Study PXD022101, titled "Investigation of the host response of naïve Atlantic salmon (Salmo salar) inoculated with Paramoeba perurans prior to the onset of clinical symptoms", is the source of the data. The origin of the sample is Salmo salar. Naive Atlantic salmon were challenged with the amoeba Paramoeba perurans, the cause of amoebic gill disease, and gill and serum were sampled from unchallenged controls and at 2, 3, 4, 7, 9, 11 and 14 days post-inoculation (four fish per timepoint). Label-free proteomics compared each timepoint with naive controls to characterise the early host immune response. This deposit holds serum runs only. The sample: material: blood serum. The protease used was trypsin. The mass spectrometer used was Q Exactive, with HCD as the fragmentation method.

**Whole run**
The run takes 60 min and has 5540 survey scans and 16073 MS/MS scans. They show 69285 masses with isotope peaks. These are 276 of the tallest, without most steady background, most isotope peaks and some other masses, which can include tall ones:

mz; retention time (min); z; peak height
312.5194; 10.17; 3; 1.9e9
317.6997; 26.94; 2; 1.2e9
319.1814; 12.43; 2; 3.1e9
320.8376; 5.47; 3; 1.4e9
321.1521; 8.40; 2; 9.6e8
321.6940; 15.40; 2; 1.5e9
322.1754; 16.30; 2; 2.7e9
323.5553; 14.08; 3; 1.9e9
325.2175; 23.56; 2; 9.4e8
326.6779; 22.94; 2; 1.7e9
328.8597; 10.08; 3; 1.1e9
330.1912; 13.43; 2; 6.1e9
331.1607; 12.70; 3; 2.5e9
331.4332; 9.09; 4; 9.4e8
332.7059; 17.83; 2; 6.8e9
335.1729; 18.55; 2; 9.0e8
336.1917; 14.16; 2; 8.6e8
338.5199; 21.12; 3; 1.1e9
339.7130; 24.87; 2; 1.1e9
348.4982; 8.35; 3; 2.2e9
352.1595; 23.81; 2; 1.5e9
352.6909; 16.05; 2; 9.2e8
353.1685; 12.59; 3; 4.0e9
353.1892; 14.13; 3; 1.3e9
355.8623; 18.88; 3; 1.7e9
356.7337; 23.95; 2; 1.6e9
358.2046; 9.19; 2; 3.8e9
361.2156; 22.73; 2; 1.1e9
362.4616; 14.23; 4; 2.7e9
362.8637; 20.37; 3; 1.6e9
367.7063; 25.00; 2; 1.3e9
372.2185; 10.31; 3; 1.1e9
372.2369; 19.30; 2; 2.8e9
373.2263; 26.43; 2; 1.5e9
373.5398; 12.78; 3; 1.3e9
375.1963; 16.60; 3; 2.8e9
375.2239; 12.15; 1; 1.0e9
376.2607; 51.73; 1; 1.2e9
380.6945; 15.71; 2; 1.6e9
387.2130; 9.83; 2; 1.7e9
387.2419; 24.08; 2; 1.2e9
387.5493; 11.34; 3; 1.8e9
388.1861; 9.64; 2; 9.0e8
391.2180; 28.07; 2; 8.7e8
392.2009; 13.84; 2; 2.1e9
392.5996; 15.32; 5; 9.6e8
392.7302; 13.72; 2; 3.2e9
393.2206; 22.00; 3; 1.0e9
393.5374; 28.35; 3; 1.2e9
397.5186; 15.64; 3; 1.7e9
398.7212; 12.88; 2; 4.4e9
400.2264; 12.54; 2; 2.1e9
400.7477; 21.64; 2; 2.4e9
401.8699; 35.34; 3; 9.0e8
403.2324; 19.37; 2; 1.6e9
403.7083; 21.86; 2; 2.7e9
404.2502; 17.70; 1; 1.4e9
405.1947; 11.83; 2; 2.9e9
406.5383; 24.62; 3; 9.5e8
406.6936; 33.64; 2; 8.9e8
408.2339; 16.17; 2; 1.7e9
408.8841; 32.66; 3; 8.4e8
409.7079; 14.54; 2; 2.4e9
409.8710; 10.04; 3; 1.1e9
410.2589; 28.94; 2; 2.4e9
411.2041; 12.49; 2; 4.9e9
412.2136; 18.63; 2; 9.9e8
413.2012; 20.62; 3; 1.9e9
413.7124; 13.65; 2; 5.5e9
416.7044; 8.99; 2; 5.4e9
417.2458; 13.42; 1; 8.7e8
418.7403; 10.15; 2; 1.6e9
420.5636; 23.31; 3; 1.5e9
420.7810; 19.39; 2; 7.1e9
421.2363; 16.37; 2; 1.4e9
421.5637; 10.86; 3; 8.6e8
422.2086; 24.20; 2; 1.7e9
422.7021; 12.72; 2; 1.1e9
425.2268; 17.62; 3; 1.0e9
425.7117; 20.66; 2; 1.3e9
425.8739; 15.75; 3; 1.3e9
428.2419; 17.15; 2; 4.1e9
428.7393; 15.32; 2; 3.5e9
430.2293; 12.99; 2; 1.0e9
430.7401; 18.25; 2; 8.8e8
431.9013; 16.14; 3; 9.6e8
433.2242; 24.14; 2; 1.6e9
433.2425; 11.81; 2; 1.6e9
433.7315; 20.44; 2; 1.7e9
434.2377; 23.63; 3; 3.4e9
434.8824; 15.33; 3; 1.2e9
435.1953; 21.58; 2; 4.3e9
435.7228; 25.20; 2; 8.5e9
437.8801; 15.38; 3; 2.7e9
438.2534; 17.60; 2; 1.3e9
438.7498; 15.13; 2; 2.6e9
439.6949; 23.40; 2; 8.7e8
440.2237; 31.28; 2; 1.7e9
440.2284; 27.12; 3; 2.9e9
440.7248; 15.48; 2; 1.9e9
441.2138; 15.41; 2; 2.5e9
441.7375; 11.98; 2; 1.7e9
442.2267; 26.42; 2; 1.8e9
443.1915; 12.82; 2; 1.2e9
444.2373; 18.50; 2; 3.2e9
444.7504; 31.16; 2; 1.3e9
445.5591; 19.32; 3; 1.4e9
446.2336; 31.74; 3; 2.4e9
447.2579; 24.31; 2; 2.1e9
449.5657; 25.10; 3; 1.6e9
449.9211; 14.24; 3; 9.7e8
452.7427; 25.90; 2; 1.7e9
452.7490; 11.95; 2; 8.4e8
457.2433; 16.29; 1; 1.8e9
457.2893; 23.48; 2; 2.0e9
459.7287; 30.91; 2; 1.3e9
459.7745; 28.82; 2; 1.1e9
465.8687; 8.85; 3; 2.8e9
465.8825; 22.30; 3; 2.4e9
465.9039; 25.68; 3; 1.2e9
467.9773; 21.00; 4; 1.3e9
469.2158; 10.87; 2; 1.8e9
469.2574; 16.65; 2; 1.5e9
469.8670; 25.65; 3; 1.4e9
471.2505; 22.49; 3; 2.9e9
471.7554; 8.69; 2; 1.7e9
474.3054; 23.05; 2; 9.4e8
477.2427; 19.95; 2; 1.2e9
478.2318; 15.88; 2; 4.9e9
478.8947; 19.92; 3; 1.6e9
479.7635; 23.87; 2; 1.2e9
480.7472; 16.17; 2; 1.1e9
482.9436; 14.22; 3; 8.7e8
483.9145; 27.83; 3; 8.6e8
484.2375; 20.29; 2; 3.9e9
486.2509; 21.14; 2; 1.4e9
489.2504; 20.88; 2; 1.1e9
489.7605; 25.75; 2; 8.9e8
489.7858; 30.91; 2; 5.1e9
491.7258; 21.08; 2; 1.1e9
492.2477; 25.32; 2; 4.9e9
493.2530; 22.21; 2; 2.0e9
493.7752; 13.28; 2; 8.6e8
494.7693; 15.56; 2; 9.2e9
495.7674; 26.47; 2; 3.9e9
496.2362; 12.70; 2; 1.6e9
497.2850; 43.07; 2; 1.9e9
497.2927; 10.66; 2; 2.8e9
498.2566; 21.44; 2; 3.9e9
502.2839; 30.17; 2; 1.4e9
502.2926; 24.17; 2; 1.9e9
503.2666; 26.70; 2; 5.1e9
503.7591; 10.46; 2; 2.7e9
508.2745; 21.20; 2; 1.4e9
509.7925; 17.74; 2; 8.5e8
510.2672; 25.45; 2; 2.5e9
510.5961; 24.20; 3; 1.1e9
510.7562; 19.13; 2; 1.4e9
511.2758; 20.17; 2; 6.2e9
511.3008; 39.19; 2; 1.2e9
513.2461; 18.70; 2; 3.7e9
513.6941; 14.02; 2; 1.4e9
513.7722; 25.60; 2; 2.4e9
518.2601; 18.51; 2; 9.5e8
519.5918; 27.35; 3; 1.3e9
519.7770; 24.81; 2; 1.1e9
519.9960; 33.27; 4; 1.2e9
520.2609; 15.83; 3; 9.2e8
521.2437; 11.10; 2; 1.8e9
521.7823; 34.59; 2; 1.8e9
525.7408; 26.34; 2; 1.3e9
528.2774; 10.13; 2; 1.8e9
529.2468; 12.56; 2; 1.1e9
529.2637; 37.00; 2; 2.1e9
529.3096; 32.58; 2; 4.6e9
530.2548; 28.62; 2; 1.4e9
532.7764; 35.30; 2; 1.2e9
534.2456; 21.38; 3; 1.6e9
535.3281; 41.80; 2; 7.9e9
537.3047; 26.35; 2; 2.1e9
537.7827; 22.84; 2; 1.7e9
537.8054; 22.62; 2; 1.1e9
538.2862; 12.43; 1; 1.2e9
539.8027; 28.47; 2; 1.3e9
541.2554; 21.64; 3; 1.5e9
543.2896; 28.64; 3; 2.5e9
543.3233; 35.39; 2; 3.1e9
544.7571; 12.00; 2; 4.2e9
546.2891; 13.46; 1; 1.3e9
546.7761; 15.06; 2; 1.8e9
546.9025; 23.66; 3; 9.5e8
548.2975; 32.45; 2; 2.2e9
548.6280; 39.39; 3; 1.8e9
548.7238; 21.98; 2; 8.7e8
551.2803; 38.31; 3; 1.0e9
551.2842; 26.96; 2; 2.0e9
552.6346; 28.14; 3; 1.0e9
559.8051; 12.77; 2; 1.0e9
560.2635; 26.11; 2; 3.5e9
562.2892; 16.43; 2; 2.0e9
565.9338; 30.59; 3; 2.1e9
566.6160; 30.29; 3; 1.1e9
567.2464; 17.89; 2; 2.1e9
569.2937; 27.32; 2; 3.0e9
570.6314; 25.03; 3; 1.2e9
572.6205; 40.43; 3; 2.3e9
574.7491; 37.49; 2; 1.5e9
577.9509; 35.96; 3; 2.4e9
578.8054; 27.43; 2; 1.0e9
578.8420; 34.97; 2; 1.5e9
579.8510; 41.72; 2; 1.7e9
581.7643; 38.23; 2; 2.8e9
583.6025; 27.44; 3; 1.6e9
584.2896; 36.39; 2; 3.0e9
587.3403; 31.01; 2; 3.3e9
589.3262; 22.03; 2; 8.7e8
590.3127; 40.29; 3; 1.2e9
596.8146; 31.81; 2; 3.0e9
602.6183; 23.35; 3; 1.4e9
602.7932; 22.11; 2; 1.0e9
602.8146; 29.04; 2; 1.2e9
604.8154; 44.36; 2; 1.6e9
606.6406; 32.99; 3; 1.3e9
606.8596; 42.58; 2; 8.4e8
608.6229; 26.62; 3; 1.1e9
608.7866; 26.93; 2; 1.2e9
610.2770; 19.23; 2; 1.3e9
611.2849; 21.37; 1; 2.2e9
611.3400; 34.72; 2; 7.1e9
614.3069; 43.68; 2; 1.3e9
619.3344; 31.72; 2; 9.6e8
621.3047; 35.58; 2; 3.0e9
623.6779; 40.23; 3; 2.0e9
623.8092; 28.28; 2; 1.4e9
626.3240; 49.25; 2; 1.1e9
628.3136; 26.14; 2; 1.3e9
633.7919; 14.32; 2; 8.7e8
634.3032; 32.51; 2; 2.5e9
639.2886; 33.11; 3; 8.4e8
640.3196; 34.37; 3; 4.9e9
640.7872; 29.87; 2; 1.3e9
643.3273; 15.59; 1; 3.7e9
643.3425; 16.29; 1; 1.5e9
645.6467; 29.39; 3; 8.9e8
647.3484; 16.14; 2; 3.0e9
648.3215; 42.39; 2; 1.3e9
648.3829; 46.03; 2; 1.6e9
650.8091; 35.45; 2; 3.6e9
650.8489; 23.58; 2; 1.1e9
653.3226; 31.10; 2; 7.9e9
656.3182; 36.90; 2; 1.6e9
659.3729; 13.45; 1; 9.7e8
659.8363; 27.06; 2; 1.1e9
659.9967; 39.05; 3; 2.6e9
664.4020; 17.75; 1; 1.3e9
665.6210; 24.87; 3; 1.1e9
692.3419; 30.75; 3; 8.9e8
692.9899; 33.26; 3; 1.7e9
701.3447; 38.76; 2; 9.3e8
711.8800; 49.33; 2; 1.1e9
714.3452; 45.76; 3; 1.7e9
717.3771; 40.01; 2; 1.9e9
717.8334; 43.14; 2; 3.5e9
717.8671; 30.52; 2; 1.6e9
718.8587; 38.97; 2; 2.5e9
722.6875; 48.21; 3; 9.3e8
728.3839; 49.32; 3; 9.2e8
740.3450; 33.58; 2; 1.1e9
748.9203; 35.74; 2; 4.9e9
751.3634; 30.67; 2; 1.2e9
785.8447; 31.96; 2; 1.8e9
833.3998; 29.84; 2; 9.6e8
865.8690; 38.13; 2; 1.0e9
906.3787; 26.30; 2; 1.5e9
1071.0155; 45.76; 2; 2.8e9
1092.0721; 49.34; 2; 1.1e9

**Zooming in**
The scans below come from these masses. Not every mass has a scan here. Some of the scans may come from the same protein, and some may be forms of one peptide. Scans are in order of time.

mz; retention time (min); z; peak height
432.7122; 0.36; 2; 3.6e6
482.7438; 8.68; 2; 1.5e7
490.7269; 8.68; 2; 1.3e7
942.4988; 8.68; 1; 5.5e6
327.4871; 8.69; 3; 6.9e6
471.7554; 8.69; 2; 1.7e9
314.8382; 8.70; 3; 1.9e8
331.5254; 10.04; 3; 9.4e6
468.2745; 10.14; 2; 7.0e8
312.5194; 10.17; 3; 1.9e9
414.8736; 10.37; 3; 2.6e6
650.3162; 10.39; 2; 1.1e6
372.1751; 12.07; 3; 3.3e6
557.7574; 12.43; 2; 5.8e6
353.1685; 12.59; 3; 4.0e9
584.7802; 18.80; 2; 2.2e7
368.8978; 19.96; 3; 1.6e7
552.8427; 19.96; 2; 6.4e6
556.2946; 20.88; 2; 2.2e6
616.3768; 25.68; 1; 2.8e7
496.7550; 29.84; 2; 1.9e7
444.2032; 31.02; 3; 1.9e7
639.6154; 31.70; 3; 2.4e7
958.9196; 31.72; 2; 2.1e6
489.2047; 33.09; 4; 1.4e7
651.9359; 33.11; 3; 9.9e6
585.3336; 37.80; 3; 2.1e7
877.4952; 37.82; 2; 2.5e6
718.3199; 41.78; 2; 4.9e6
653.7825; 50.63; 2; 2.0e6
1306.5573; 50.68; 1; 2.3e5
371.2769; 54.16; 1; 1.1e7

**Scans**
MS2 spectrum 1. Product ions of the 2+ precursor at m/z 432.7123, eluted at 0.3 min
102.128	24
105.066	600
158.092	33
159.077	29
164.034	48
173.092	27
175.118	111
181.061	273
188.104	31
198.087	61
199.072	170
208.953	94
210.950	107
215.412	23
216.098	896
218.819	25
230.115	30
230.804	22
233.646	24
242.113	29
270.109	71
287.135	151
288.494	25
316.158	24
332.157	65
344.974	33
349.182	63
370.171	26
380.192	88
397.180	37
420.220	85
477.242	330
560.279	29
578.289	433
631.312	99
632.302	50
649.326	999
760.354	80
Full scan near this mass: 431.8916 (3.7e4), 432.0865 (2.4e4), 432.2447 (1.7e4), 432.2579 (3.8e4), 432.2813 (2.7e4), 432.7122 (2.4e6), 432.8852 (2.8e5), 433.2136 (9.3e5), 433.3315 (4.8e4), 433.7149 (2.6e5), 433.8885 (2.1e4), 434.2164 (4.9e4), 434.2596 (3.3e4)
Plausible peptides:
1) SQATGASSR - 99%
Fragment matches:
* 158.092 = y1-NH3+
* 159.077 = TG internal
* 173.092 = AT internal
* 175.118 = y1+
* 188.104 = a2+
* 198.087 = b2-H2O+
* 199.072 = b2-NH3+
* 216.098 = b2+
* 230.115 = ATG internal
* 270.109 = b3-NH3+
* 287.135 = b3+
* 316.158 = y7-H2O++
* 332.157 = y3-NH3+
* 349.182 = y3+
* 370.171 = b4-H2O+
* 380.192 = y8-H2O++
* 420.220 = y4+
* 477.242 = y5+
* 560.279 = y6-H2O+
* 578.289 = y6+
* 631.312 = y7-H2O+
* 632.302 = y7-NH3+
* 649.326 = y7+
* 760.354 = y8-NH3+

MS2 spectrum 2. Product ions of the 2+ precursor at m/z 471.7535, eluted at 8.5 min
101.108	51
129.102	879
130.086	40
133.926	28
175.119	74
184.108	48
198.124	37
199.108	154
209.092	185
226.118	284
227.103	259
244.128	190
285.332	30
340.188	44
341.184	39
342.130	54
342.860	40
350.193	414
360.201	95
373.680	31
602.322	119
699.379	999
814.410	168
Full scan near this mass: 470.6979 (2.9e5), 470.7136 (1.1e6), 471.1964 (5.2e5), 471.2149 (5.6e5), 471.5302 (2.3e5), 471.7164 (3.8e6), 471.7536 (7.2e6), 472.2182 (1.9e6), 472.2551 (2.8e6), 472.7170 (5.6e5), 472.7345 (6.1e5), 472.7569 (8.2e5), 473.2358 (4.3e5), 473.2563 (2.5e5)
Plausible peptides:
1) KDPELANR - 99%
Fragment matches:
* 101.108 = a1+
* 175.119 = y1+
* 226.118 = b2-H2O+
* 227.103 = b2-NH3+
* 244.128 = b2+
* 340.188 = PEL internal
* 341.184 = b3+
* 342.130 = DPE internal
* 350.193 = y6++
* 360.201 = y3+
* 602.322 = y5+
* 699.379 = y6+
* 814.410 = y7+

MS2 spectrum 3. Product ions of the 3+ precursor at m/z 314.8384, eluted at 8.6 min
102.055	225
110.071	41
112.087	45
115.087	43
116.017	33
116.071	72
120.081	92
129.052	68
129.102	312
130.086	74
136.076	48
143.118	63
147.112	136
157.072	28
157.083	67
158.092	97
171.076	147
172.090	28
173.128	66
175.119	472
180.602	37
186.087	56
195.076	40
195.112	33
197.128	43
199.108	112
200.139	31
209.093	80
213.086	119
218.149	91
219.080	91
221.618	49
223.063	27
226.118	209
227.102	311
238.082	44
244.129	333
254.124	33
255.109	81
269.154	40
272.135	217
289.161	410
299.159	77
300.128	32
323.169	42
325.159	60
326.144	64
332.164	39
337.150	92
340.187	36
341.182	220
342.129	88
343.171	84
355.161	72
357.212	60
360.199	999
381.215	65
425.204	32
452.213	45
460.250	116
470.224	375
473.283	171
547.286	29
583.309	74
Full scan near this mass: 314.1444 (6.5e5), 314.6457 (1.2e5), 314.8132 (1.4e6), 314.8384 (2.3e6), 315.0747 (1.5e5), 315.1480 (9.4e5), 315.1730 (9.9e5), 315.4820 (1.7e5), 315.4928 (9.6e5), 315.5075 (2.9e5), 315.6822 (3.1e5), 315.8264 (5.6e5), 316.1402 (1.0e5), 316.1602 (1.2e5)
The same neutral mass as scan 2, at another charge and at about the same time. Shared peaks include scan 2's b2+, b3+, y1+ and y3+.
Plausible peptides:
1) KDPELANR - 99%
Fragment matches:
* 102.055 = imm E
* 112.087 = imm R-NH3
* 158.092 = y1-NH3+
* 172.090 = y3-NH3++
* 175.119 = y1+
* 180.602 = y3++
* 186.087 = AN internal
* 213.086 = DP internal
* 226.118 = b2-H2O+
* 227.102 = b2-NH3+
* 244.129 = b2+
* 272.135 = y2-NH3+
* 289.161 = y2+
* 323.169 = b3-H2O+
* 340.187 = PEL internal
* 341.182 = b3+
* 342.129 = DPE internal
* 343.171 = y3-NH3+
* 360.199 = y3+
* 452.213 = b4-H2O+
* 470.224 = b4+
* 473.283 = y4+
* 583.309 = b5+

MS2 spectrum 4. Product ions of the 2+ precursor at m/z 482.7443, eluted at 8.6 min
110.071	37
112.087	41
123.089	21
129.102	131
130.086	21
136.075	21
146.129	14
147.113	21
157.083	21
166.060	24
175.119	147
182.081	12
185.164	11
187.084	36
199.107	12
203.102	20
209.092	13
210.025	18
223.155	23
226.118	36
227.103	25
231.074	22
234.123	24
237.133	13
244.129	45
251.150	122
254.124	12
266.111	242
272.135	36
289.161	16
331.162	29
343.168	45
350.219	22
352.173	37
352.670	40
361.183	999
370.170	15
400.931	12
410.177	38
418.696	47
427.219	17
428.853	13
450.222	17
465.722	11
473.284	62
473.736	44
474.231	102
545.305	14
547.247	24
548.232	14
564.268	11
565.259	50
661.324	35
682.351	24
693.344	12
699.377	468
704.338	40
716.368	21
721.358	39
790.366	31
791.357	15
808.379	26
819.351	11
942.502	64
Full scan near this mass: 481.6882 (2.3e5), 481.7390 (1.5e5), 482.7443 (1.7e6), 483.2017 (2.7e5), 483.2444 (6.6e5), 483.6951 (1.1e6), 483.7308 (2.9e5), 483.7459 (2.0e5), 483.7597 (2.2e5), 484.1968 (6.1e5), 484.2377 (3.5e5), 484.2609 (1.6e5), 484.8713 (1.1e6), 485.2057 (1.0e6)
Against scan 3, the neutral mass is about 21.98 Da heavier. The peaks in common include that scan's y1+, y2+ and y4+. Shifted by that mass: scan 3's b2+ to 266.111.
Plausible peptides:
1) KDPELANR plus a sodium ion in place of a proton (+21.982 Da), site not determined - 90%
Fragment matches:
* 112.087 = imm R-NH3
* 175.119 = y1+
* 266.111 = b2+
* 272.135 = y2-NH3+
* 289.161 = y2+
* 343.168 = y3-NH3+
* 418.696 = y7++
* 473.284 = y4+
* 473.736 = prec-H2O++
* 474.231 = prec-NH3++
* 682.351 = y6-NH3+
* 699.377 = y6+
* 790.366 = b7+

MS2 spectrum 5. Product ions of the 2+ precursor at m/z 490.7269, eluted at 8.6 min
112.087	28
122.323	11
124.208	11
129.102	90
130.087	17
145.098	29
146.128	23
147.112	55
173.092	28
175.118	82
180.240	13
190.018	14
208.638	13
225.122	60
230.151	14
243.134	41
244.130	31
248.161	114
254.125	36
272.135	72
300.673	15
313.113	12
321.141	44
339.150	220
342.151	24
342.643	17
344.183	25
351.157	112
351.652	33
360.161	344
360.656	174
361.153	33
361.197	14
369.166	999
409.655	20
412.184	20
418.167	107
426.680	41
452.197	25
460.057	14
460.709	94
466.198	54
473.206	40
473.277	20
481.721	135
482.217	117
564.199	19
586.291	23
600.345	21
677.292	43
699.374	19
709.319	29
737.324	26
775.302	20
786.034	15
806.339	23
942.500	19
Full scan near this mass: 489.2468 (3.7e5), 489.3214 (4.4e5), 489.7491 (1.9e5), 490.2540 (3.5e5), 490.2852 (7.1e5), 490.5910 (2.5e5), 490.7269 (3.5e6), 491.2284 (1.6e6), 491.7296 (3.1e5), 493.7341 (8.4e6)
Relative to scan 3, this peptide measures about 37.95 Da heavier. Recurring here: that scan's b2+, y1+ and y4+.
Plausible peptides:
1) KDPELANR with a calcium ion in place of two protons (+37.947 Da); the site is not settled - 85%
2) other - 15%
Fragment matches:
* 112.087 = imm R-NH3
* 175.118 = y1+
* 244.130 = b2+
* 272.135 = y2-NH3+
* 360.161 = y6-H2O++
* 360.656 = y6-NH3++
* 369.166 = y6++
* 418.167 = y7-NH3++
* 426.680 = y7++
* 473.277 = y4+
* 481.721 = prec-H2O++
* 482.217 = prec-NH3++
* 737.324 = y6+
* 806.339 = b7+

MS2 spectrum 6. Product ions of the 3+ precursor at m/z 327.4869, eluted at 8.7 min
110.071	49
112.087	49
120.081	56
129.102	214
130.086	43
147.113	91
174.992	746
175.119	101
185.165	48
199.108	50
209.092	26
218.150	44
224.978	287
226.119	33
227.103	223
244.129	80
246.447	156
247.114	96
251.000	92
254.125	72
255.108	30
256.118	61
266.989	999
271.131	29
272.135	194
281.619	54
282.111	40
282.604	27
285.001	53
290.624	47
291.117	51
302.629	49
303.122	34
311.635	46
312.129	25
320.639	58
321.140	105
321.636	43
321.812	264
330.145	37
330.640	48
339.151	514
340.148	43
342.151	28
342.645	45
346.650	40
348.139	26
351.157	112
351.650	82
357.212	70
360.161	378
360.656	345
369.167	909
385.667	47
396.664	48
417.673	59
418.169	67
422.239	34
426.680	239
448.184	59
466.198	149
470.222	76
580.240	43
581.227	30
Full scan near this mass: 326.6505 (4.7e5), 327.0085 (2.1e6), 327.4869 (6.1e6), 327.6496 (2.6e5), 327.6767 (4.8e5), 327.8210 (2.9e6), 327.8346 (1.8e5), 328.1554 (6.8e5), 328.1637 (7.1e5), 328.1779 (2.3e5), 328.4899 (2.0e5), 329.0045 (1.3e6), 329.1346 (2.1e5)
Plausible peptides: unassigned

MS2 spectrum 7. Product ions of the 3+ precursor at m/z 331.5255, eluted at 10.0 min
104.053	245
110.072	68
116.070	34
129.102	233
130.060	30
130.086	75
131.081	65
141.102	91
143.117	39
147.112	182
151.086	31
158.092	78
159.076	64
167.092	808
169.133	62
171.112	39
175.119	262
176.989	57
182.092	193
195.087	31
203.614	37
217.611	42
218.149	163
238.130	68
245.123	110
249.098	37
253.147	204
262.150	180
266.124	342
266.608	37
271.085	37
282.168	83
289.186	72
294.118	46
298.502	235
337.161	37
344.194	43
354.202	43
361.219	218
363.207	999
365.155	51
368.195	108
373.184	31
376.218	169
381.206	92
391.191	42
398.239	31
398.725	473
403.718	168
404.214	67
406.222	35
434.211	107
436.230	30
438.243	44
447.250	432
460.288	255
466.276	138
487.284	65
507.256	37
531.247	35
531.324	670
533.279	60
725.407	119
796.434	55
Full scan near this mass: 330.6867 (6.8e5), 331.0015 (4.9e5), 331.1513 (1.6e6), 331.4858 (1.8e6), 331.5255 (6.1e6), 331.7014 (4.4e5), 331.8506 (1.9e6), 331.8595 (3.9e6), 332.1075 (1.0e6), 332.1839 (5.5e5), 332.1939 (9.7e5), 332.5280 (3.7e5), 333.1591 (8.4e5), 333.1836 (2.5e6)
Plausible peptides:
1) VPAH(+57.02)AVVSR - 90%
Fragment matches:
* 110.072 = imm H
* 143.117 = AV-CO internal
* 158.092 = y1-NH3+
* 169.133 = a2+
* 171.112 = AV internal
* 175.119 = y1+
* 238.130 = AH(+57.02)-CO internal
* 245.123 = y2-NH3+
* 262.150 = y2+
* 266.124 = AH(+57.02) internal
* 298.502 = y8+++
* 337.161 = AH(+57.02)A internal
* 344.194 = y3-NH3+
* 354.202 = y6-H2O++
* 361.219 = y3+
* 363.207 = y6++
* 398.725 = y7++
* 434.211 = PAH(+57.02)A internal
* 436.230 = AH(+57.02)AV internal
* 438.243 = y8-H2O++
* 447.250 = y8++
* 460.288 = y4+
* 531.324 = y5+
* 533.279 = b5+
* 725.407 = y6+
* 796.434 = y7+

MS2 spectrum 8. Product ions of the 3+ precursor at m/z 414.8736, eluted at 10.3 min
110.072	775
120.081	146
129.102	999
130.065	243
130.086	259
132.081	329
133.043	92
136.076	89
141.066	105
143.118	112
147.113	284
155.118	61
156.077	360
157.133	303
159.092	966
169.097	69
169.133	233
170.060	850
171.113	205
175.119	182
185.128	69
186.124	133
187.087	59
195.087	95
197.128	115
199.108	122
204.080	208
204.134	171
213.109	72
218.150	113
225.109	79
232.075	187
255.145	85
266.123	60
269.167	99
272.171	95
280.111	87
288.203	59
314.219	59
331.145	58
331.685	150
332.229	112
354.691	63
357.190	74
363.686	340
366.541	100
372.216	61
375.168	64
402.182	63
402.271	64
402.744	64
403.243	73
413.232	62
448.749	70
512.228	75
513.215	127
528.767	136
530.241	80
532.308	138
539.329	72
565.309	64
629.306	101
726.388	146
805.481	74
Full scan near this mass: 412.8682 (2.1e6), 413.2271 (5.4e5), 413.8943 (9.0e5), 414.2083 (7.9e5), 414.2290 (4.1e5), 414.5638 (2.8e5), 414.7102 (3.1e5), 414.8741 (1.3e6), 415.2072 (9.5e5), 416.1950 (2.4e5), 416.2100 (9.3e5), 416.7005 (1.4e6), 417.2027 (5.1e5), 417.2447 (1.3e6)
Plausible peptides:
1) WC(+57.02)AVGHAEKGK - 99%
Fragment matches:
* 110.072 = imm H
* 129.102 = y1-H2O+
* 130.086 = y1-NH3+
* 133.043 = imm C(cam)
* 147.113 = y1+
* 159.092 = imm W
* 186.124 = y2-H2O+
* 204.134 = y2+
* 266.123 = GHA internal
* 314.219 = y3-H2O+
* 331.145 = C(+57.02)AV internal
* 332.229 = y3+
* 354.691 = y7-H2O++
* 413.232 = y8++
* 448.749 = y9++
* 528.767 = y10++
* 532.308 = y5+
* 726.388 = y7+

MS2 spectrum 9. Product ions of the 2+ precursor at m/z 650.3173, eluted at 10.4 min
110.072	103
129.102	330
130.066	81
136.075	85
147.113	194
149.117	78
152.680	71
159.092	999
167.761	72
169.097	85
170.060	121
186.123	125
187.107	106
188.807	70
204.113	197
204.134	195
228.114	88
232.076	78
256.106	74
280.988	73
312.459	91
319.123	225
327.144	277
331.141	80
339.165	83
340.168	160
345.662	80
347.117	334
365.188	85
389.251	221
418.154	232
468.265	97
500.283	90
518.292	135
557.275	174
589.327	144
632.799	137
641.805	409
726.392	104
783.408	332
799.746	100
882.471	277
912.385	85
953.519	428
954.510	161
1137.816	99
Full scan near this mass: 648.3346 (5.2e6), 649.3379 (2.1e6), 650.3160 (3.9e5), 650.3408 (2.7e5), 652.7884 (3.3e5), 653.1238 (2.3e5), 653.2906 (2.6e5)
Compared with scan 8, the neutral mass is about 57.02 Da heavier. Recurring here: that scan's y1+ and y2+. Moved by the same mass, divided by the ion's charge: that scan's y3+ to 389.251, y5+ to 589.327, y7+ to 783.408, y10++ to 557.275.
Plausible peptides:
1) WC(+57.02)AVGHAEK(+57.02)GK - 75%
2) other - 25%
Fragment matches:
* 110.072 = imm H
* 129.102 = y1-H2O+
* 147.113 = y1+
* 159.092 = imm W
* 186.123 = y2-H2O+
* 187.107 = y2-NH3+
* 204.134 = y2+
* 232.076 = C(+57.02)A internal
* 319.123 = a2+
* 331.141 = C(+57.02)AV internal
* 347.117 = b2+
* 389.251 = y3+
* 418.154 = b3+
* 500.283 = y4-H2O+
* 518.292 = y4+
* 557.275 = y10++
* 589.327 = y5+
* 641.805 = prec-NH3++
* 726.392 = y6+
* 783.408 = y7+
* 882.471 = y8+
* 953.519 = y9+

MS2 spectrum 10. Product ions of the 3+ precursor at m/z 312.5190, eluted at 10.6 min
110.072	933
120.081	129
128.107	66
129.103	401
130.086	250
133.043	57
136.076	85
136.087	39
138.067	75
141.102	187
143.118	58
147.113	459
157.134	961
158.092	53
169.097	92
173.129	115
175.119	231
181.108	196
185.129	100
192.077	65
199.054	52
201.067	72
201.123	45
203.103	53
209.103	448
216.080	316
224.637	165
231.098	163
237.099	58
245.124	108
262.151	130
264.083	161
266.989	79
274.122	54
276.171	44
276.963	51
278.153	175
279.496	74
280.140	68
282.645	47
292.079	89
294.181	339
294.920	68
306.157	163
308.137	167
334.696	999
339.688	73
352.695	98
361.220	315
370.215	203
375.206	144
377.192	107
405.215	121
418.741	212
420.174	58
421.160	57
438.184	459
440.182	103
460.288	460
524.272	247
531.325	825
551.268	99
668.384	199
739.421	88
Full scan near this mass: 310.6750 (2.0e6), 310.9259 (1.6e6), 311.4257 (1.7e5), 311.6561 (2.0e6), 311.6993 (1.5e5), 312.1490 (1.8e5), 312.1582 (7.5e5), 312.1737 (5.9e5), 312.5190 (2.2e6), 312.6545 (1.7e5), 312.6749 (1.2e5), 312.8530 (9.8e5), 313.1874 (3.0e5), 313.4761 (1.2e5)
Against scan 7, the neutral mass is about 57.02 Da lighter. Recurring here: that scan's y1+, y2+, y3+, y4+ and y5+. Shifted by that mass, divided by the ion's charge: scan 7's y6+ to 668.384, y6++ to 334.696, y7+ to 739.421, y7++ to 370.215, y8++ to 418.741.
Plausible peptides:
1) VPAHAVVSR - 99%
Fragment matches:
* 110.072 = imm H
* 158.092 = y1-NH3+
* 175.119 = y1+
* 245.124 = y2-NH3+
* 262.151 = y2+
* 279.496 = y8+++
* 280.140 = AHA internal
* 306.157 = PAH internal
* 334.696 = y6++
* 361.220 = y3+
* 370.215 = y7++
* 377.192 = PAHA internal
* 418.741 = y8++
* 460.288 = y4+
* 531.325 = y5+
* 668.384 = y6+
* 739.421 = y7+

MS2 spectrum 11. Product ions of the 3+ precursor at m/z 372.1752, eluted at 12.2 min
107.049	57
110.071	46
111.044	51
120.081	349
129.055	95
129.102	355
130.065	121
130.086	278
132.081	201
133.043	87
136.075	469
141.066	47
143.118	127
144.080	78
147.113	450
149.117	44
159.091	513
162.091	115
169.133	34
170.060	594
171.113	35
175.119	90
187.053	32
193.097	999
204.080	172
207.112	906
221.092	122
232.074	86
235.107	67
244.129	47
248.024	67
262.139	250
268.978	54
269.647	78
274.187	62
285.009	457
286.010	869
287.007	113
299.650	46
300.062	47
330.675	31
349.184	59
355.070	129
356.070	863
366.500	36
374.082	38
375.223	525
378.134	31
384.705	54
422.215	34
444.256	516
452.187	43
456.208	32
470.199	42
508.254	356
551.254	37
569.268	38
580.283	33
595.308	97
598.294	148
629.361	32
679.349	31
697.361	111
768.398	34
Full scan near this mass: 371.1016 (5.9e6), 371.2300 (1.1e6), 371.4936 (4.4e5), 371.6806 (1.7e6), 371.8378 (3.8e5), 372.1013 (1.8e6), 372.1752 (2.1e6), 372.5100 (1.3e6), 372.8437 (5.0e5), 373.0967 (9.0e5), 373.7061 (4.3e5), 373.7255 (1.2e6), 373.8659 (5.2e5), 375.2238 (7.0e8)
Relative to scan 8, this peptide measures about 128.10 Da lighter. Shared peaks include scan 8's y1+. Shifted by that mass, divided by the ion's charge: that scan's y7+ to 598.294 (y5+ here), y8++ to 349.184 (y6++ here), y9++ to 384.705 (y7++ here).
Plausible peptides:
1) WC(+57.02)AVGH(+57.02)AEK - 60%
2) WC(+57.02)AVGHAE(+57.02)K - 5%
3) other - 35%
The fragments leave the site open.
Fragment matches (first sequence):
* 110.071 = imm H
* 129.102 = y1-H2O+
* 130.086 = y1-NH3+
* 133.043 = imm C(cam)
* 147.113 = y1+
* 159.091 = imm W
* 299.650 = y5++
* 349.184 = y6++
* 366.500 = prec-NH3+++
* 384.705 = y7++
* 456.208 = y8-NH3++
* 580.283 = y5-H2O+
* 598.294 = y5+
* 679.349 = y6-H2O+
* 697.361 = y6+
* 768.398 = y7+

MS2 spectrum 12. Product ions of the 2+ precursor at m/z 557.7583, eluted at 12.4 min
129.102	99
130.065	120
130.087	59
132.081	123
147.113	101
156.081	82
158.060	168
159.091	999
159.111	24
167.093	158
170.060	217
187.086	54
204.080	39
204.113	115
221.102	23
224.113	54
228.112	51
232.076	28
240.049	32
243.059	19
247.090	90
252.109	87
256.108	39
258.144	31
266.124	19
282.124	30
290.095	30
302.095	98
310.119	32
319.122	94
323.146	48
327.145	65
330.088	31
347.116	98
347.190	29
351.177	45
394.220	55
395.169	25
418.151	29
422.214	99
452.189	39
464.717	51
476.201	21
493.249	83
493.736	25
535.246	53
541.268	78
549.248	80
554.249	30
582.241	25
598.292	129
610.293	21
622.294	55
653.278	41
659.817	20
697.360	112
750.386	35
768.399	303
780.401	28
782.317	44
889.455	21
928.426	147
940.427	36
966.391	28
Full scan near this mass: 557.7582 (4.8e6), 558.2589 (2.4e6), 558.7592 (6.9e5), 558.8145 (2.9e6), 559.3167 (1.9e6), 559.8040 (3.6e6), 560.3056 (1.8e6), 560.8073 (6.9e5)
Relative to scan 8, this peptide measures about 128.10 Da lighter. Shared peaks include that scan's y1+. Moved by the same mass, divided by the ion's charge: scan 8's y7+ to 598.292 (y5+ here), y10++ to 464.717 (y8++ here).
Plausible peptides:
1) WC(+57.02)AVGH(+57.02)AEK - 75%
2) other - 25%
Fragment matches:
* 129.102 = y1-H2O+
* 130.087 = y1-NH3+
* 147.113 = y1+
* 159.091 = imm W
* 204.080 = C(+57.02)A-CO internal
* 224.113 = GH(+57.02)-CO internal
* 232.076 = C(+57.02)A internal
* 252.109 = GH(+57.02) internal
* 258.144 = y2-H2O+
* 266.124 = H(+57.02)A internal
* 319.122 = a2+
* 323.146 = GH(+57.02)A internal
* 347.116 = b2+
* 347.190 = y3+
* 351.177 = VGH(+57.02) internal
* 395.169 = H(+57.02)AE internal
* 418.151 = b3+
* 422.214 = AVGH(+57.02) internal
* 452.189 = GH(+57.02)AE internal
* 464.717 = y8++
* 541.268 = y4+
* 549.248 = prec-NH3++
* 598.292 = y5+
* 697.360 = y6+
* 750.386 = y7-H2O+
* 768.399 = y7+
* 928.426 = y8+

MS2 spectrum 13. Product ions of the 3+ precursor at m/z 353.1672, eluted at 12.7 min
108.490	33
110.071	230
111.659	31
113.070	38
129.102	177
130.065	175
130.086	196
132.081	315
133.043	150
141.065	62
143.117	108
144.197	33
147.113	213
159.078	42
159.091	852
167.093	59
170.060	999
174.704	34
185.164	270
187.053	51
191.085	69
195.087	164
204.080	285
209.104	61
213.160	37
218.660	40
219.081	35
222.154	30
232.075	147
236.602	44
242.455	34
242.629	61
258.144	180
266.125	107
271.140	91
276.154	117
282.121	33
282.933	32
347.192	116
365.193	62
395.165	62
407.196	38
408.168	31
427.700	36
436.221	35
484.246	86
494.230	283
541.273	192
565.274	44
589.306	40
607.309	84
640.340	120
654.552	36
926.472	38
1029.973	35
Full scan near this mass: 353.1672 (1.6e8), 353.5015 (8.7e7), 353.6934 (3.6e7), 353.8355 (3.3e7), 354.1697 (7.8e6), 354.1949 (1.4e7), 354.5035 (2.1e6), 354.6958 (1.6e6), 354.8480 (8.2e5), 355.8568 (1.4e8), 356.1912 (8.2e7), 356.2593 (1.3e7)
Compared with scan 8, this peptide measures about 185.12 Da lighter. Shared peaks include scan 8's y1+. Moved by the same mass: that scan's y5+ to 347.192 (y3+ here), y7+ to 541.273 (y5+ here).
Plausible peptides:
1) WC(+57.02)AVGHAEK - 99%
Fragment matches:
* 110.071 = imm H
* 129.102 = y1-H2O+
* 130.086 = y1-NH3+
* 133.043 = imm C(cam)
* 147.113 = y1+
* 159.091 = imm W
* 242.629 = y4++
* 258.144 = y2-H2O+
* 266.125 = GHA internal
* 271.140 = y5++
* 276.154 = y2+
* 347.192 = y3+
* 365.193 = AVGH internal
* 395.165 = GHAE internal
* 484.246 = y4+
* 541.273 = y5+
* 640.340 = y6+

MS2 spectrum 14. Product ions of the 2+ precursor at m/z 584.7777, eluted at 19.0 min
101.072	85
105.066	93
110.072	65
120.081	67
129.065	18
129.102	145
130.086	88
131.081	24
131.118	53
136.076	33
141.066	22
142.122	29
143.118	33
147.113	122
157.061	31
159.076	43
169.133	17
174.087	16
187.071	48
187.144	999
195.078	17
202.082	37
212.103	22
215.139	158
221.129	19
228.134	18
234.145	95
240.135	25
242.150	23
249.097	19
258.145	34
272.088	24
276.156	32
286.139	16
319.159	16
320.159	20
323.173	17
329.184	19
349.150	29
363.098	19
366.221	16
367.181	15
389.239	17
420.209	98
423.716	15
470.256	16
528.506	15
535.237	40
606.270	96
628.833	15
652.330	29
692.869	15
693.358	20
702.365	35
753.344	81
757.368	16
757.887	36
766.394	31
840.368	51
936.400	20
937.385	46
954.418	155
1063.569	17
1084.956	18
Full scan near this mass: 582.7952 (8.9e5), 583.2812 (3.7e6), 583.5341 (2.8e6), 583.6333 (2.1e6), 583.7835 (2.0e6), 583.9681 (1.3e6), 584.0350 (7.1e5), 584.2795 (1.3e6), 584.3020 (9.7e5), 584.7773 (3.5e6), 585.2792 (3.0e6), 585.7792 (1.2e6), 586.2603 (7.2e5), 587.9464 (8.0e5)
Plausible peptides:
1) TINSFADGESK - 99%
Fragment matches:
* 120.081 = imm F
* 129.102 = y1-H2O+
* 130.086 = y1-NH3+
* 147.113 = y1+
* 159.076 = AD-CO internal
* 174.087 = NS-CO internal
* 187.071 = AD internal
* 187.144 = a2+
* 202.082 = NS internal
* 215.139 = b2+
* 228.134 = IN internal
* 234.145 = y2+
* 329.184 = b3+
* 349.150 = NSF internal
* 420.209 = y4+
* 535.237 = y5+
* 606.270 = y6+
* 753.344 = y7+
* 840.368 = y8+
* 936.400 = y9-H2O+
* 937.385 = y9-NH3+
* 954.418 = y9+

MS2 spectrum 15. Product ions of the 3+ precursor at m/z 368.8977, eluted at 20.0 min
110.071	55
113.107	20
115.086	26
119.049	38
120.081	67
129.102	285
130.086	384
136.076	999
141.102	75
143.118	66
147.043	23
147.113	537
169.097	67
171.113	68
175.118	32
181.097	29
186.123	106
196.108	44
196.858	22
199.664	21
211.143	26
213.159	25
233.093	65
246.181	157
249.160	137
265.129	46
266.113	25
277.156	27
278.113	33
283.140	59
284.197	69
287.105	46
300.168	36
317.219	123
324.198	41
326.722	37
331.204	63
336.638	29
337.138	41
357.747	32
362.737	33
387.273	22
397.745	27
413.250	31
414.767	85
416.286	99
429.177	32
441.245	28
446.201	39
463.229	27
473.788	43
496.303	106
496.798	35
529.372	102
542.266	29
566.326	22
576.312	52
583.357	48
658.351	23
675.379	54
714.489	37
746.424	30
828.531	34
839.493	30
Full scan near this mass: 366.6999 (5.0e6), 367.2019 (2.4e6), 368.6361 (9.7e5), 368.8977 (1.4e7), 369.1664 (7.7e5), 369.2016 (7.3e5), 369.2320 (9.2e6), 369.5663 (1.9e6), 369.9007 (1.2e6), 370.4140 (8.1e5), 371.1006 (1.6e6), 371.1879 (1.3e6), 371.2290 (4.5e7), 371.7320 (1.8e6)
Plausible peptides:
1) IYNK(+57.02)LVAVK - 90%
Fragment matches:
* 129.102 = y1-H2O+
* 130.086 = y1-NH3+
* 136.076 = imm Y
* 143.118 = VA-CO internal
* 147.113 = y1+
* 171.113 = VA internal
* 213.159 = LV internal
* 246.181 = y2+
* 249.160 = a2+
* 277.156 = b2+
* 278.113 = YN internal
* 284.197 = LVA internal
* 300.168 = NK(+57.02) internal
* 317.219 = y3+
* 331.204 = y8+++
* 357.747 = y6++
* 413.250 = NK(+57.02)L internal
* 414.767 = y7++
* 416.286 = y4+
* 463.229 = YNK(+57.02) internal
* 496.303 = y8++
* 529.372 = y5+
* 576.312 = b4+
* 714.489 = y6+
* 828.531 = y7+

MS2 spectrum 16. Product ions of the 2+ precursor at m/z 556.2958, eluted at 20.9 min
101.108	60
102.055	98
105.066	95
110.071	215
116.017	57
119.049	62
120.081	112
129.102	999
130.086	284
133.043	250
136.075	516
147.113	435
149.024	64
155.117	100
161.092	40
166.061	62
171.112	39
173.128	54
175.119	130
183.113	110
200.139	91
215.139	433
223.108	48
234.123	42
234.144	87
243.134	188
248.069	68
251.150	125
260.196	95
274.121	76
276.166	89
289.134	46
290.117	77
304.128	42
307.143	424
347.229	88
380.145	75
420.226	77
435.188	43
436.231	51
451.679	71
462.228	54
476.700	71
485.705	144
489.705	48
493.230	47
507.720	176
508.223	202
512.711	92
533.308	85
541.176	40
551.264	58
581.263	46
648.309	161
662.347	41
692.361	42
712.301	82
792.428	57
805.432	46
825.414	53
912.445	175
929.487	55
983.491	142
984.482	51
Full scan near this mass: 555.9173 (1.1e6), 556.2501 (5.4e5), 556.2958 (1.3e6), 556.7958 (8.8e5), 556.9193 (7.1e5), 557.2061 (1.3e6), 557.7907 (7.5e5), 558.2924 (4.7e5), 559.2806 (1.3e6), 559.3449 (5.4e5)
Plausible peptides:
1) KASYELLC(+57.02)K - 99%
Fragment matches:
* 101.108 = a1+
* 102.055 = imm E
* 129.102 = y1-H2O+
* 130.086 = y1-NH3+
* 133.043 = imm C(cam)
* 136.075 = imm Y
* 147.113 = y1+
* 183.113 = b2-NH3+
* 200.139 = b2+
* 289.134 = y2-H2O+
* 290.117 = y2-NH3+
* 307.143 = y2+
* 380.145 = SYE internal
* 420.226 = y3+
* 493.230 = SYEL internal
* 533.308 = y4+
* 662.347 = y5+
* 692.361 = b6+
* 805.432 = b7+
* 825.414 = y6+
* 912.445 = y7+
* 983.491 = y8+

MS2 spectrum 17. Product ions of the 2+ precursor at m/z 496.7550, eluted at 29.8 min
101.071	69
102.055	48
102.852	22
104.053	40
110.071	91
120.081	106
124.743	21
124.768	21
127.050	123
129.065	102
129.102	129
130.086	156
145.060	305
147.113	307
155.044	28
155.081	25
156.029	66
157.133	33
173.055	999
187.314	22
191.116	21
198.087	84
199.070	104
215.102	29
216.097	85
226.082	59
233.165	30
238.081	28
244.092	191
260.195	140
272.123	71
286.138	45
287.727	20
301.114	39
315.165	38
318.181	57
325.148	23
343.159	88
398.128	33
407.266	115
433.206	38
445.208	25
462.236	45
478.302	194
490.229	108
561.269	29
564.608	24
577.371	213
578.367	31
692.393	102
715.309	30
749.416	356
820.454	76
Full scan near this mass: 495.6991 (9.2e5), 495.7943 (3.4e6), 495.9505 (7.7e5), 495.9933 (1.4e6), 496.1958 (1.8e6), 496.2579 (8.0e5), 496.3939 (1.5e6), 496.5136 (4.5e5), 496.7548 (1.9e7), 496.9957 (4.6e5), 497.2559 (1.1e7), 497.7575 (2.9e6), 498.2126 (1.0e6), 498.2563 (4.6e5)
Plausible peptides:
1) DGAGDVAFIK - 99%
Fragment matches:
* 101.071 = GA-CO internal
* 120.081 = imm F
* 129.065 = GA internal
* 129.102 = y1-H2O+
* 130.086 = y1-NH3+
* 145.060 = a2+
* 147.113 = y1+
* 155.044 = b2-H2O+
* 173.055 = b2+
* 215.102 = DV internal
* 216.097 = a3+
* 226.082 = b3-H2O+
* 244.092 = b3+
* 260.195 = y2+
* 272.123 = GDV internal
* 286.138 = DVA internal
* 301.114 = b4+
* 318.181 = VAF internal
* 343.159 = AGDV internal
* 398.128 = b5-H2O+
* 407.266 = y3+
* 433.206 = DVAF internal
* 478.302 = y4+
* 577.371 = y5+
* 692.393 = y6+
* 715.309 = b8-H2O+
* 749.416 = y7+
* 820.454 = y8+

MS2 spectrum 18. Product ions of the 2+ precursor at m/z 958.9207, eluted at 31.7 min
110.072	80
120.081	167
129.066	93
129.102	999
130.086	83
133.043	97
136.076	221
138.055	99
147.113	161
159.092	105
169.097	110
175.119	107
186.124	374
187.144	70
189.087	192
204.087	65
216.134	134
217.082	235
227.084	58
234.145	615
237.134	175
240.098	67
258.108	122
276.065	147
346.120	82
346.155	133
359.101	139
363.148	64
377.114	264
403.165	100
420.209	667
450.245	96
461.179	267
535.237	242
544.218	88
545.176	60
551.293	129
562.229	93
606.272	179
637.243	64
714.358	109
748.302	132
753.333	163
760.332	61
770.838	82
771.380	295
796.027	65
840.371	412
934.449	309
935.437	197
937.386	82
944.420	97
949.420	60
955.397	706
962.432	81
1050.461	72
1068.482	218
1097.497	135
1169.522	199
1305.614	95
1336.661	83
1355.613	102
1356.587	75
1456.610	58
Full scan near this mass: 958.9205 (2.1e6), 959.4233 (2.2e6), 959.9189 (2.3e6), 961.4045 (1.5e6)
Compared with scan 14, the neutral mass is about 748.29 Da heavier. The peaks in common include that scan's y1+, y2+, y4+, y5+, y6+, y7+ and y8+.
Plausible peptides:
1) GKC(+57.02)DTWTIN(+0.98)SFADGESK - 99%
Fragment matches:
* 120.081 = imm F
* 129.102 = y1-H2O+
* 130.086 = y1-NH3+
* 133.043 = imm C(cam)
* 147.113 = y1+
* 159.092 = imm W
* 169.097 = b2-NH3+
* 186.124 = b2+
* 189.087 = DT-CO internal
* 216.134 = y2-H2O+
* 217.082 = DT internal
* 234.145 = y2+
* 276.065 = C(+57.02)D internal
* 346.155 = b3+
* 359.101 = C(+57.02)DT-H2O internal
* 377.114 = C(+57.02)DT internal
* 420.209 = y4+
* 461.179 = b4+
* 535.237 = y5+
* 544.218 = b5-H2O+
* 562.229 = b5+
* 606.272 = y6+
* 748.302 = b6+
* 753.333 = y7+
* 840.371 = y8+
* 934.449 = a8+
* 937.386 = y9-H2O+
* 944.420 = b8-H2O+
* 955.397 = y9+
* 962.432 = b8+
* 1050.461 = y10-H2O+
* 1068.482 = y10+
* 1169.522 = y11+
* 1355.613 = y12+

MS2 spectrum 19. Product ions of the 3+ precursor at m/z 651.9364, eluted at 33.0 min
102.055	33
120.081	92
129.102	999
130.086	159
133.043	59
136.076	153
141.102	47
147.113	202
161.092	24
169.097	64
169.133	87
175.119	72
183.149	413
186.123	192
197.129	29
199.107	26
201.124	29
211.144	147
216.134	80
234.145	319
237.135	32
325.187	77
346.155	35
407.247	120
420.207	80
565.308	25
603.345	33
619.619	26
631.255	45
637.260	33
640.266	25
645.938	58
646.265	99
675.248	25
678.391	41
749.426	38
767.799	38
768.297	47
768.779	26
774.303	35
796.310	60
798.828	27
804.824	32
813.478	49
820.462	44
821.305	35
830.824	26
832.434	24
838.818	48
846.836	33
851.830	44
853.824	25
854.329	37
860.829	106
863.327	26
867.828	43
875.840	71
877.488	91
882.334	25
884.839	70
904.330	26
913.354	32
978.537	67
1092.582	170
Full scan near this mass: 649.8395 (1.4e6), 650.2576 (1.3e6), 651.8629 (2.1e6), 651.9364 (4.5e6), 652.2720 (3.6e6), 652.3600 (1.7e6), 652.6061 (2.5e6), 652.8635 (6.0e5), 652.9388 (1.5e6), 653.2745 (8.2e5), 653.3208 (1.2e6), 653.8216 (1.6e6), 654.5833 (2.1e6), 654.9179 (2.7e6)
Plausible peptides:
1) GKC(+57.02)DTWTINSFADGESK + a calcium ion in place of two protons (+37.947 Da) (site open) - 40%
2) other - 60%
Fragment matches:
* 102.055 = imm E
* 120.081 = imm F
* 129.102 = y1-H2O+
* 130.086 = y1-NH3+
* 133.043 = imm C(cam)
* 147.113 = y1+
* 169.097 = b2-NH3+
* 186.123 = b2+
* 216.134 = y2-H2O+
* 234.145 = y2+
* 346.155 = b3+
* 420.207 = y4+
* 645.938 = prec-H2O+++
* 646.265 = prec-NH3+++
* 767.799 = b13++
* 768.297 = b13++ isotope
* 796.310 = b14++
* 804.824 = y14++
* 851.830 = b15-H2O++
* 860.829 = b15++
* 875.840 = y15-H2O++
* 884.839 = y15++

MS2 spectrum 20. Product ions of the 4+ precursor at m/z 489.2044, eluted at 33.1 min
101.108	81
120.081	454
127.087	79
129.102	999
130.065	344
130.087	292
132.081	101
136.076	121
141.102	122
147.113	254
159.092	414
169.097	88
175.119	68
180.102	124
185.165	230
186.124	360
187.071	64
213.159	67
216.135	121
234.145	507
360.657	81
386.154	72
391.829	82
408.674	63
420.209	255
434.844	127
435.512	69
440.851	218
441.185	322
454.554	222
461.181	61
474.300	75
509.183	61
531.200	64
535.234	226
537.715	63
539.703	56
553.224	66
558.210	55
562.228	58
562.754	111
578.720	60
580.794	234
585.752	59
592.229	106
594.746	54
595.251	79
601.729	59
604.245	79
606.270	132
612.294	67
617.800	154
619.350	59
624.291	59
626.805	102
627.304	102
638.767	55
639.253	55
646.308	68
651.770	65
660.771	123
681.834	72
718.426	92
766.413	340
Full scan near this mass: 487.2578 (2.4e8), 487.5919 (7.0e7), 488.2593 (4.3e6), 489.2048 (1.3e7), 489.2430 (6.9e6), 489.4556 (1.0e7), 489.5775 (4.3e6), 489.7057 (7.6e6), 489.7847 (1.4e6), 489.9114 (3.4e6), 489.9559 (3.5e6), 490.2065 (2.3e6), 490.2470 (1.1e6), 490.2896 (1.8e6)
Plausible peptides: no confident match

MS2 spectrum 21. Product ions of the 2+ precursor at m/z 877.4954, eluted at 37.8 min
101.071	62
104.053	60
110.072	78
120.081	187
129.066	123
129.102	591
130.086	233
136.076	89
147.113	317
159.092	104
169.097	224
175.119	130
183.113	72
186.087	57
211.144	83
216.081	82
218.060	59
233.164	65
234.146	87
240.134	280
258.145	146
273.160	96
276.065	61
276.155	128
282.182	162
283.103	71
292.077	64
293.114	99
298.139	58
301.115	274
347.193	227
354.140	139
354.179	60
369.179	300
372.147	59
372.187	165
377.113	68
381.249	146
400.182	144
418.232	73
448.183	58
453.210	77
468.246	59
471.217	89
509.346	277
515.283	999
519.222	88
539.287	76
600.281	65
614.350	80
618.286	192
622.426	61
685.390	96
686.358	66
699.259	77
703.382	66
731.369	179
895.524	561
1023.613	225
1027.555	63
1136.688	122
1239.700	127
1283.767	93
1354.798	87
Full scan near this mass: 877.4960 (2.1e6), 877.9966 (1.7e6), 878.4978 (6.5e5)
Plausible peptides:
1) GAGDVAFIKPLAVPAAEK - 99%
Fragment matches:
* 101.071 = a2+
* 120.081 = imm F
* 129.066 = b2+
* 129.102 = y1-H2O+
* 130.086 = y1-NH3+
* 147.113 = y1+
* 169.097 = PA internal
* 186.087 = b3+
* 211.144 = PL internal
* 240.134 = PAA internal
* 258.145 = y2-H2O+
* 276.155 = y2+
* 282.182 = PLA internal
* 283.103 = b4-H2O+
* 301.115 = b4+
* 347.193 = y3+
* 369.179 = PAAE internal
* 372.187 = a5+
* 381.249 = PLAV internal
* 400.182 = b5+
* 418.232 = y4+
* 453.210 = b6-H2O+
* 471.217 = b6+
* 515.283 = y5+
* 600.281 = b7-H2O+
* 614.350 = y6+
* 618.286 = b7+
* 685.390 = y7+
* 703.382 = a8+
* 731.369 = b8+
* 895.524 = y9+
* 1023.613 = y10+
* 1136.688 = y11+
* 1239.700 = b13+
* 1283.767 = y12+
* 1354.798 = y13+

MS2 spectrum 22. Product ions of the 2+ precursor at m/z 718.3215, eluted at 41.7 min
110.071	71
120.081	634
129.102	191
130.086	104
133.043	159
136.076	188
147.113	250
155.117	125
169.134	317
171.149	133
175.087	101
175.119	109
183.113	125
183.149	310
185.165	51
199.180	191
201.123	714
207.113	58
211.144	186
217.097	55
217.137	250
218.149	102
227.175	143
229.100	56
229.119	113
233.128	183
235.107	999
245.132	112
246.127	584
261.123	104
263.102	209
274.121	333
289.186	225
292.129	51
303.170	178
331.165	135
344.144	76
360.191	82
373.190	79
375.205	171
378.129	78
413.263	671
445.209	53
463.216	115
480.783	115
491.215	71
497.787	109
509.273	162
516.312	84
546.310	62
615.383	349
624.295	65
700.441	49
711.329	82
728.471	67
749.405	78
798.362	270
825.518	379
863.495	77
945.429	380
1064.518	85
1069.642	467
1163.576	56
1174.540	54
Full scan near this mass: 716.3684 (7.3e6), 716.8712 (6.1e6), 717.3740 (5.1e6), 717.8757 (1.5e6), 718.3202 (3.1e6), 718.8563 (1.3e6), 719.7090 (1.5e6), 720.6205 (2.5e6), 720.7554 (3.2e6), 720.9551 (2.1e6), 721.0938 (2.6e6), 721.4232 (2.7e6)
Plausible peptides:
1) DFN(+0.98)LFSSDGYAAK - 99%
Fragment matches:
* 120.081 = imm F
* 129.102 = y1-H2O+
* 130.086 = y1-NH3+
* 136.076 = imm Y
* 147.113 = y1+
* 201.123 = y2-NH3+
* 218.149 = y2+
* 235.107 = a2+
* 263.102 = b2+
* 289.186 = y3+
* 292.129 = GYA internal
* 378.129 = b3+
* 463.216 = a4+
* 491.215 = b4+
* 509.273 = y5+
* 624.295 = y6+
* 711.329 = y7+
* 798.362 = y8+
* 945.429 = y9+

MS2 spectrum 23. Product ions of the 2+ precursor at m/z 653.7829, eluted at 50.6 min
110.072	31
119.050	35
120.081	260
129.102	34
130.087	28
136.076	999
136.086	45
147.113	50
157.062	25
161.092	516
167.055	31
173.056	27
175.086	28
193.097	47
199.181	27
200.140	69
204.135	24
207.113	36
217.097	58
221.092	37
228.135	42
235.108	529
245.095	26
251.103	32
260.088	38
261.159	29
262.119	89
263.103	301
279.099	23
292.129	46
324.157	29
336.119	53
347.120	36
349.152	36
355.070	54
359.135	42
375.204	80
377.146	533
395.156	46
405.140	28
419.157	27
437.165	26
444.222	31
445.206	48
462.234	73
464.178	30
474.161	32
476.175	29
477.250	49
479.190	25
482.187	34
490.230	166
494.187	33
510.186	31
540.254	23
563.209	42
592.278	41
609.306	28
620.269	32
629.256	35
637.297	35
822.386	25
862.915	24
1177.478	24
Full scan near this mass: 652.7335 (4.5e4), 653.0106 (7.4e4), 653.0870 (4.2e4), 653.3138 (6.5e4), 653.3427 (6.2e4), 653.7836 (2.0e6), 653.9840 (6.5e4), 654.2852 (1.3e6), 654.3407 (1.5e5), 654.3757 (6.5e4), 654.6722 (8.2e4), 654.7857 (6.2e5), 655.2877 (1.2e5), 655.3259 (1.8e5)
Plausible peptides:
1) DFNLFSSDGYAA - 99%
Fragment matches:
* 120.081 = imm F
* 136.076 = imm Y
* 161.092 = y2+
* 173.056 = DG internal
* 193.097 = GY-CO internal
* 200.140 = NL-CO internal
* 221.092 = GY internal
* 228.135 = NL internal
* 235.108 = a2+
* 245.095 = b2-H2O+
* 260.088 = SDG internal
* 261.159 = LF internal
* 262.119 = FN internal
* 263.103 = b2+
* 292.129 = GYA internal
* 324.157 = y3+
* 336.119 = DGY internal
* 347.120 = SSDG internal
* 349.152 = a3+
* 359.135 = b3-H2O+
* 375.204 = FNL internal
* 377.146 = b3+
* 437.165 = FSSD internal
* 462.234 = a4+
* 490.230 = b4+
* 609.306 = a5+
* 620.269 = b5-NH3+
* 637.297 = b5+

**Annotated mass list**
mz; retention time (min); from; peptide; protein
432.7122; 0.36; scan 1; SQATGASSR; tf1 (or a close relative)
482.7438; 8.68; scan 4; KDPELANR + a sodium ion in place of a proton (+21.982 Da) (site open); tf1 (or a close relative)
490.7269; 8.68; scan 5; KDPELANR with a calcium ion in place of two protons (+37.947 Da); the site is not settled; tf1 (or a close relative)
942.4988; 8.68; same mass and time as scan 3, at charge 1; KDPELANR; tf1 (or a close relative)
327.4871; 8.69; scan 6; unknown; -
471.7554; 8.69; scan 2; KDPELANR; tf1 (or a close relative)
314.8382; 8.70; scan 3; KDPELANR; tf1 (or a close relative)
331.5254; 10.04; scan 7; VPAH(+57.02)AVVSR; tf1 (or a close relative)
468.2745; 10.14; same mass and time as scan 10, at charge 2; VPAHAVVSR; tf1 (or a close relative)
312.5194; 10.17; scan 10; VPAHAVVSR; tf1 (or a close relative)
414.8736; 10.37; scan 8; WC(+57.02)AVGHAEKGK; tf1 (or a close relative)
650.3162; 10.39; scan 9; WC(+57.02)AVGHAEK(+57.02)GK (uncertain); tf1 (or a close relative), if the peptide is right
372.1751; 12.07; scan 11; WC(+57.02)AVGH(+57.02)AEK (uncertain); tf1 (or a close relative), if the peptide is right
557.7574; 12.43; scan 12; WC(+57.02)AVGH(+57.02)AEK (uncertain); tf1 (or a close relative), if the peptide is right
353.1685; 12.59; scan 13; WC(+57.02)AVGHAEK; tf1 (or a close relative)
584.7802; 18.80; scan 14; TINSFADGESK; tf1 (or a close relative)
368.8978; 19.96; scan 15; IYNK(+57.02)LVAVK; tf1 (or a close relative)
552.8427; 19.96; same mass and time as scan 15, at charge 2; IYNK(+57.02)LVAVK; tf1 (or a close relative)
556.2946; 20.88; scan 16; KASYELLC(+57.02)K; tf1 (or a close relative)
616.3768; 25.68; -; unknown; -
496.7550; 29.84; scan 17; DGAGDVAFIK; tf1 (or a close relative)
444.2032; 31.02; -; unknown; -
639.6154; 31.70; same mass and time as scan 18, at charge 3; GKC(+57.02)DTWTIN(+0.98)SFADGESK; tf1 (or a close relative)
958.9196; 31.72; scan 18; GKC(+57.02)DTWTIN(+0.98)SFADGESK; tf1 (or a close relative)
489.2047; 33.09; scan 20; unknown; -
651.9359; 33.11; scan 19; GKC(+57.02)DTWTINSFADGESK, carrying a calcium ion in place of two protons (+37.947 Da) at an undetermined site (only a guess); tf1 (or a close relative), if the peptide is right
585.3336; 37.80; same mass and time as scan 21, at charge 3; GAGDVAFIKPLAVPAAEK; tf1 (or a close relative)
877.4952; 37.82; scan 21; GAGDVAFIKPLAVPAAEK; tf1 (or a close relative)
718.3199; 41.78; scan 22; DFN(+0.98)LFSSDGYAAK; tf1 (or a close relative)
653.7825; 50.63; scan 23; DFNLFSSDGYAA; tf1 (or a close relative)
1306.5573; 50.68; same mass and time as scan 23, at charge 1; DFNLFSSDGYAA; tf1 (or a close relative)
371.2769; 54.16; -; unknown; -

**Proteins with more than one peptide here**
- Scans 1, 2, 3, 4, 5, 7, 8, 10, 13, 14, 15, 16, 17, 18, 21, 22 and 23: 13 peptides of Serotransferrin-1 (tf1, P80426). These scans cover residues 210-236, 254-292, 330-338 and 342-367 of its 690 residues. Each could also come from a close relative. Scans 9, 11, 12 and 19 may belong here too.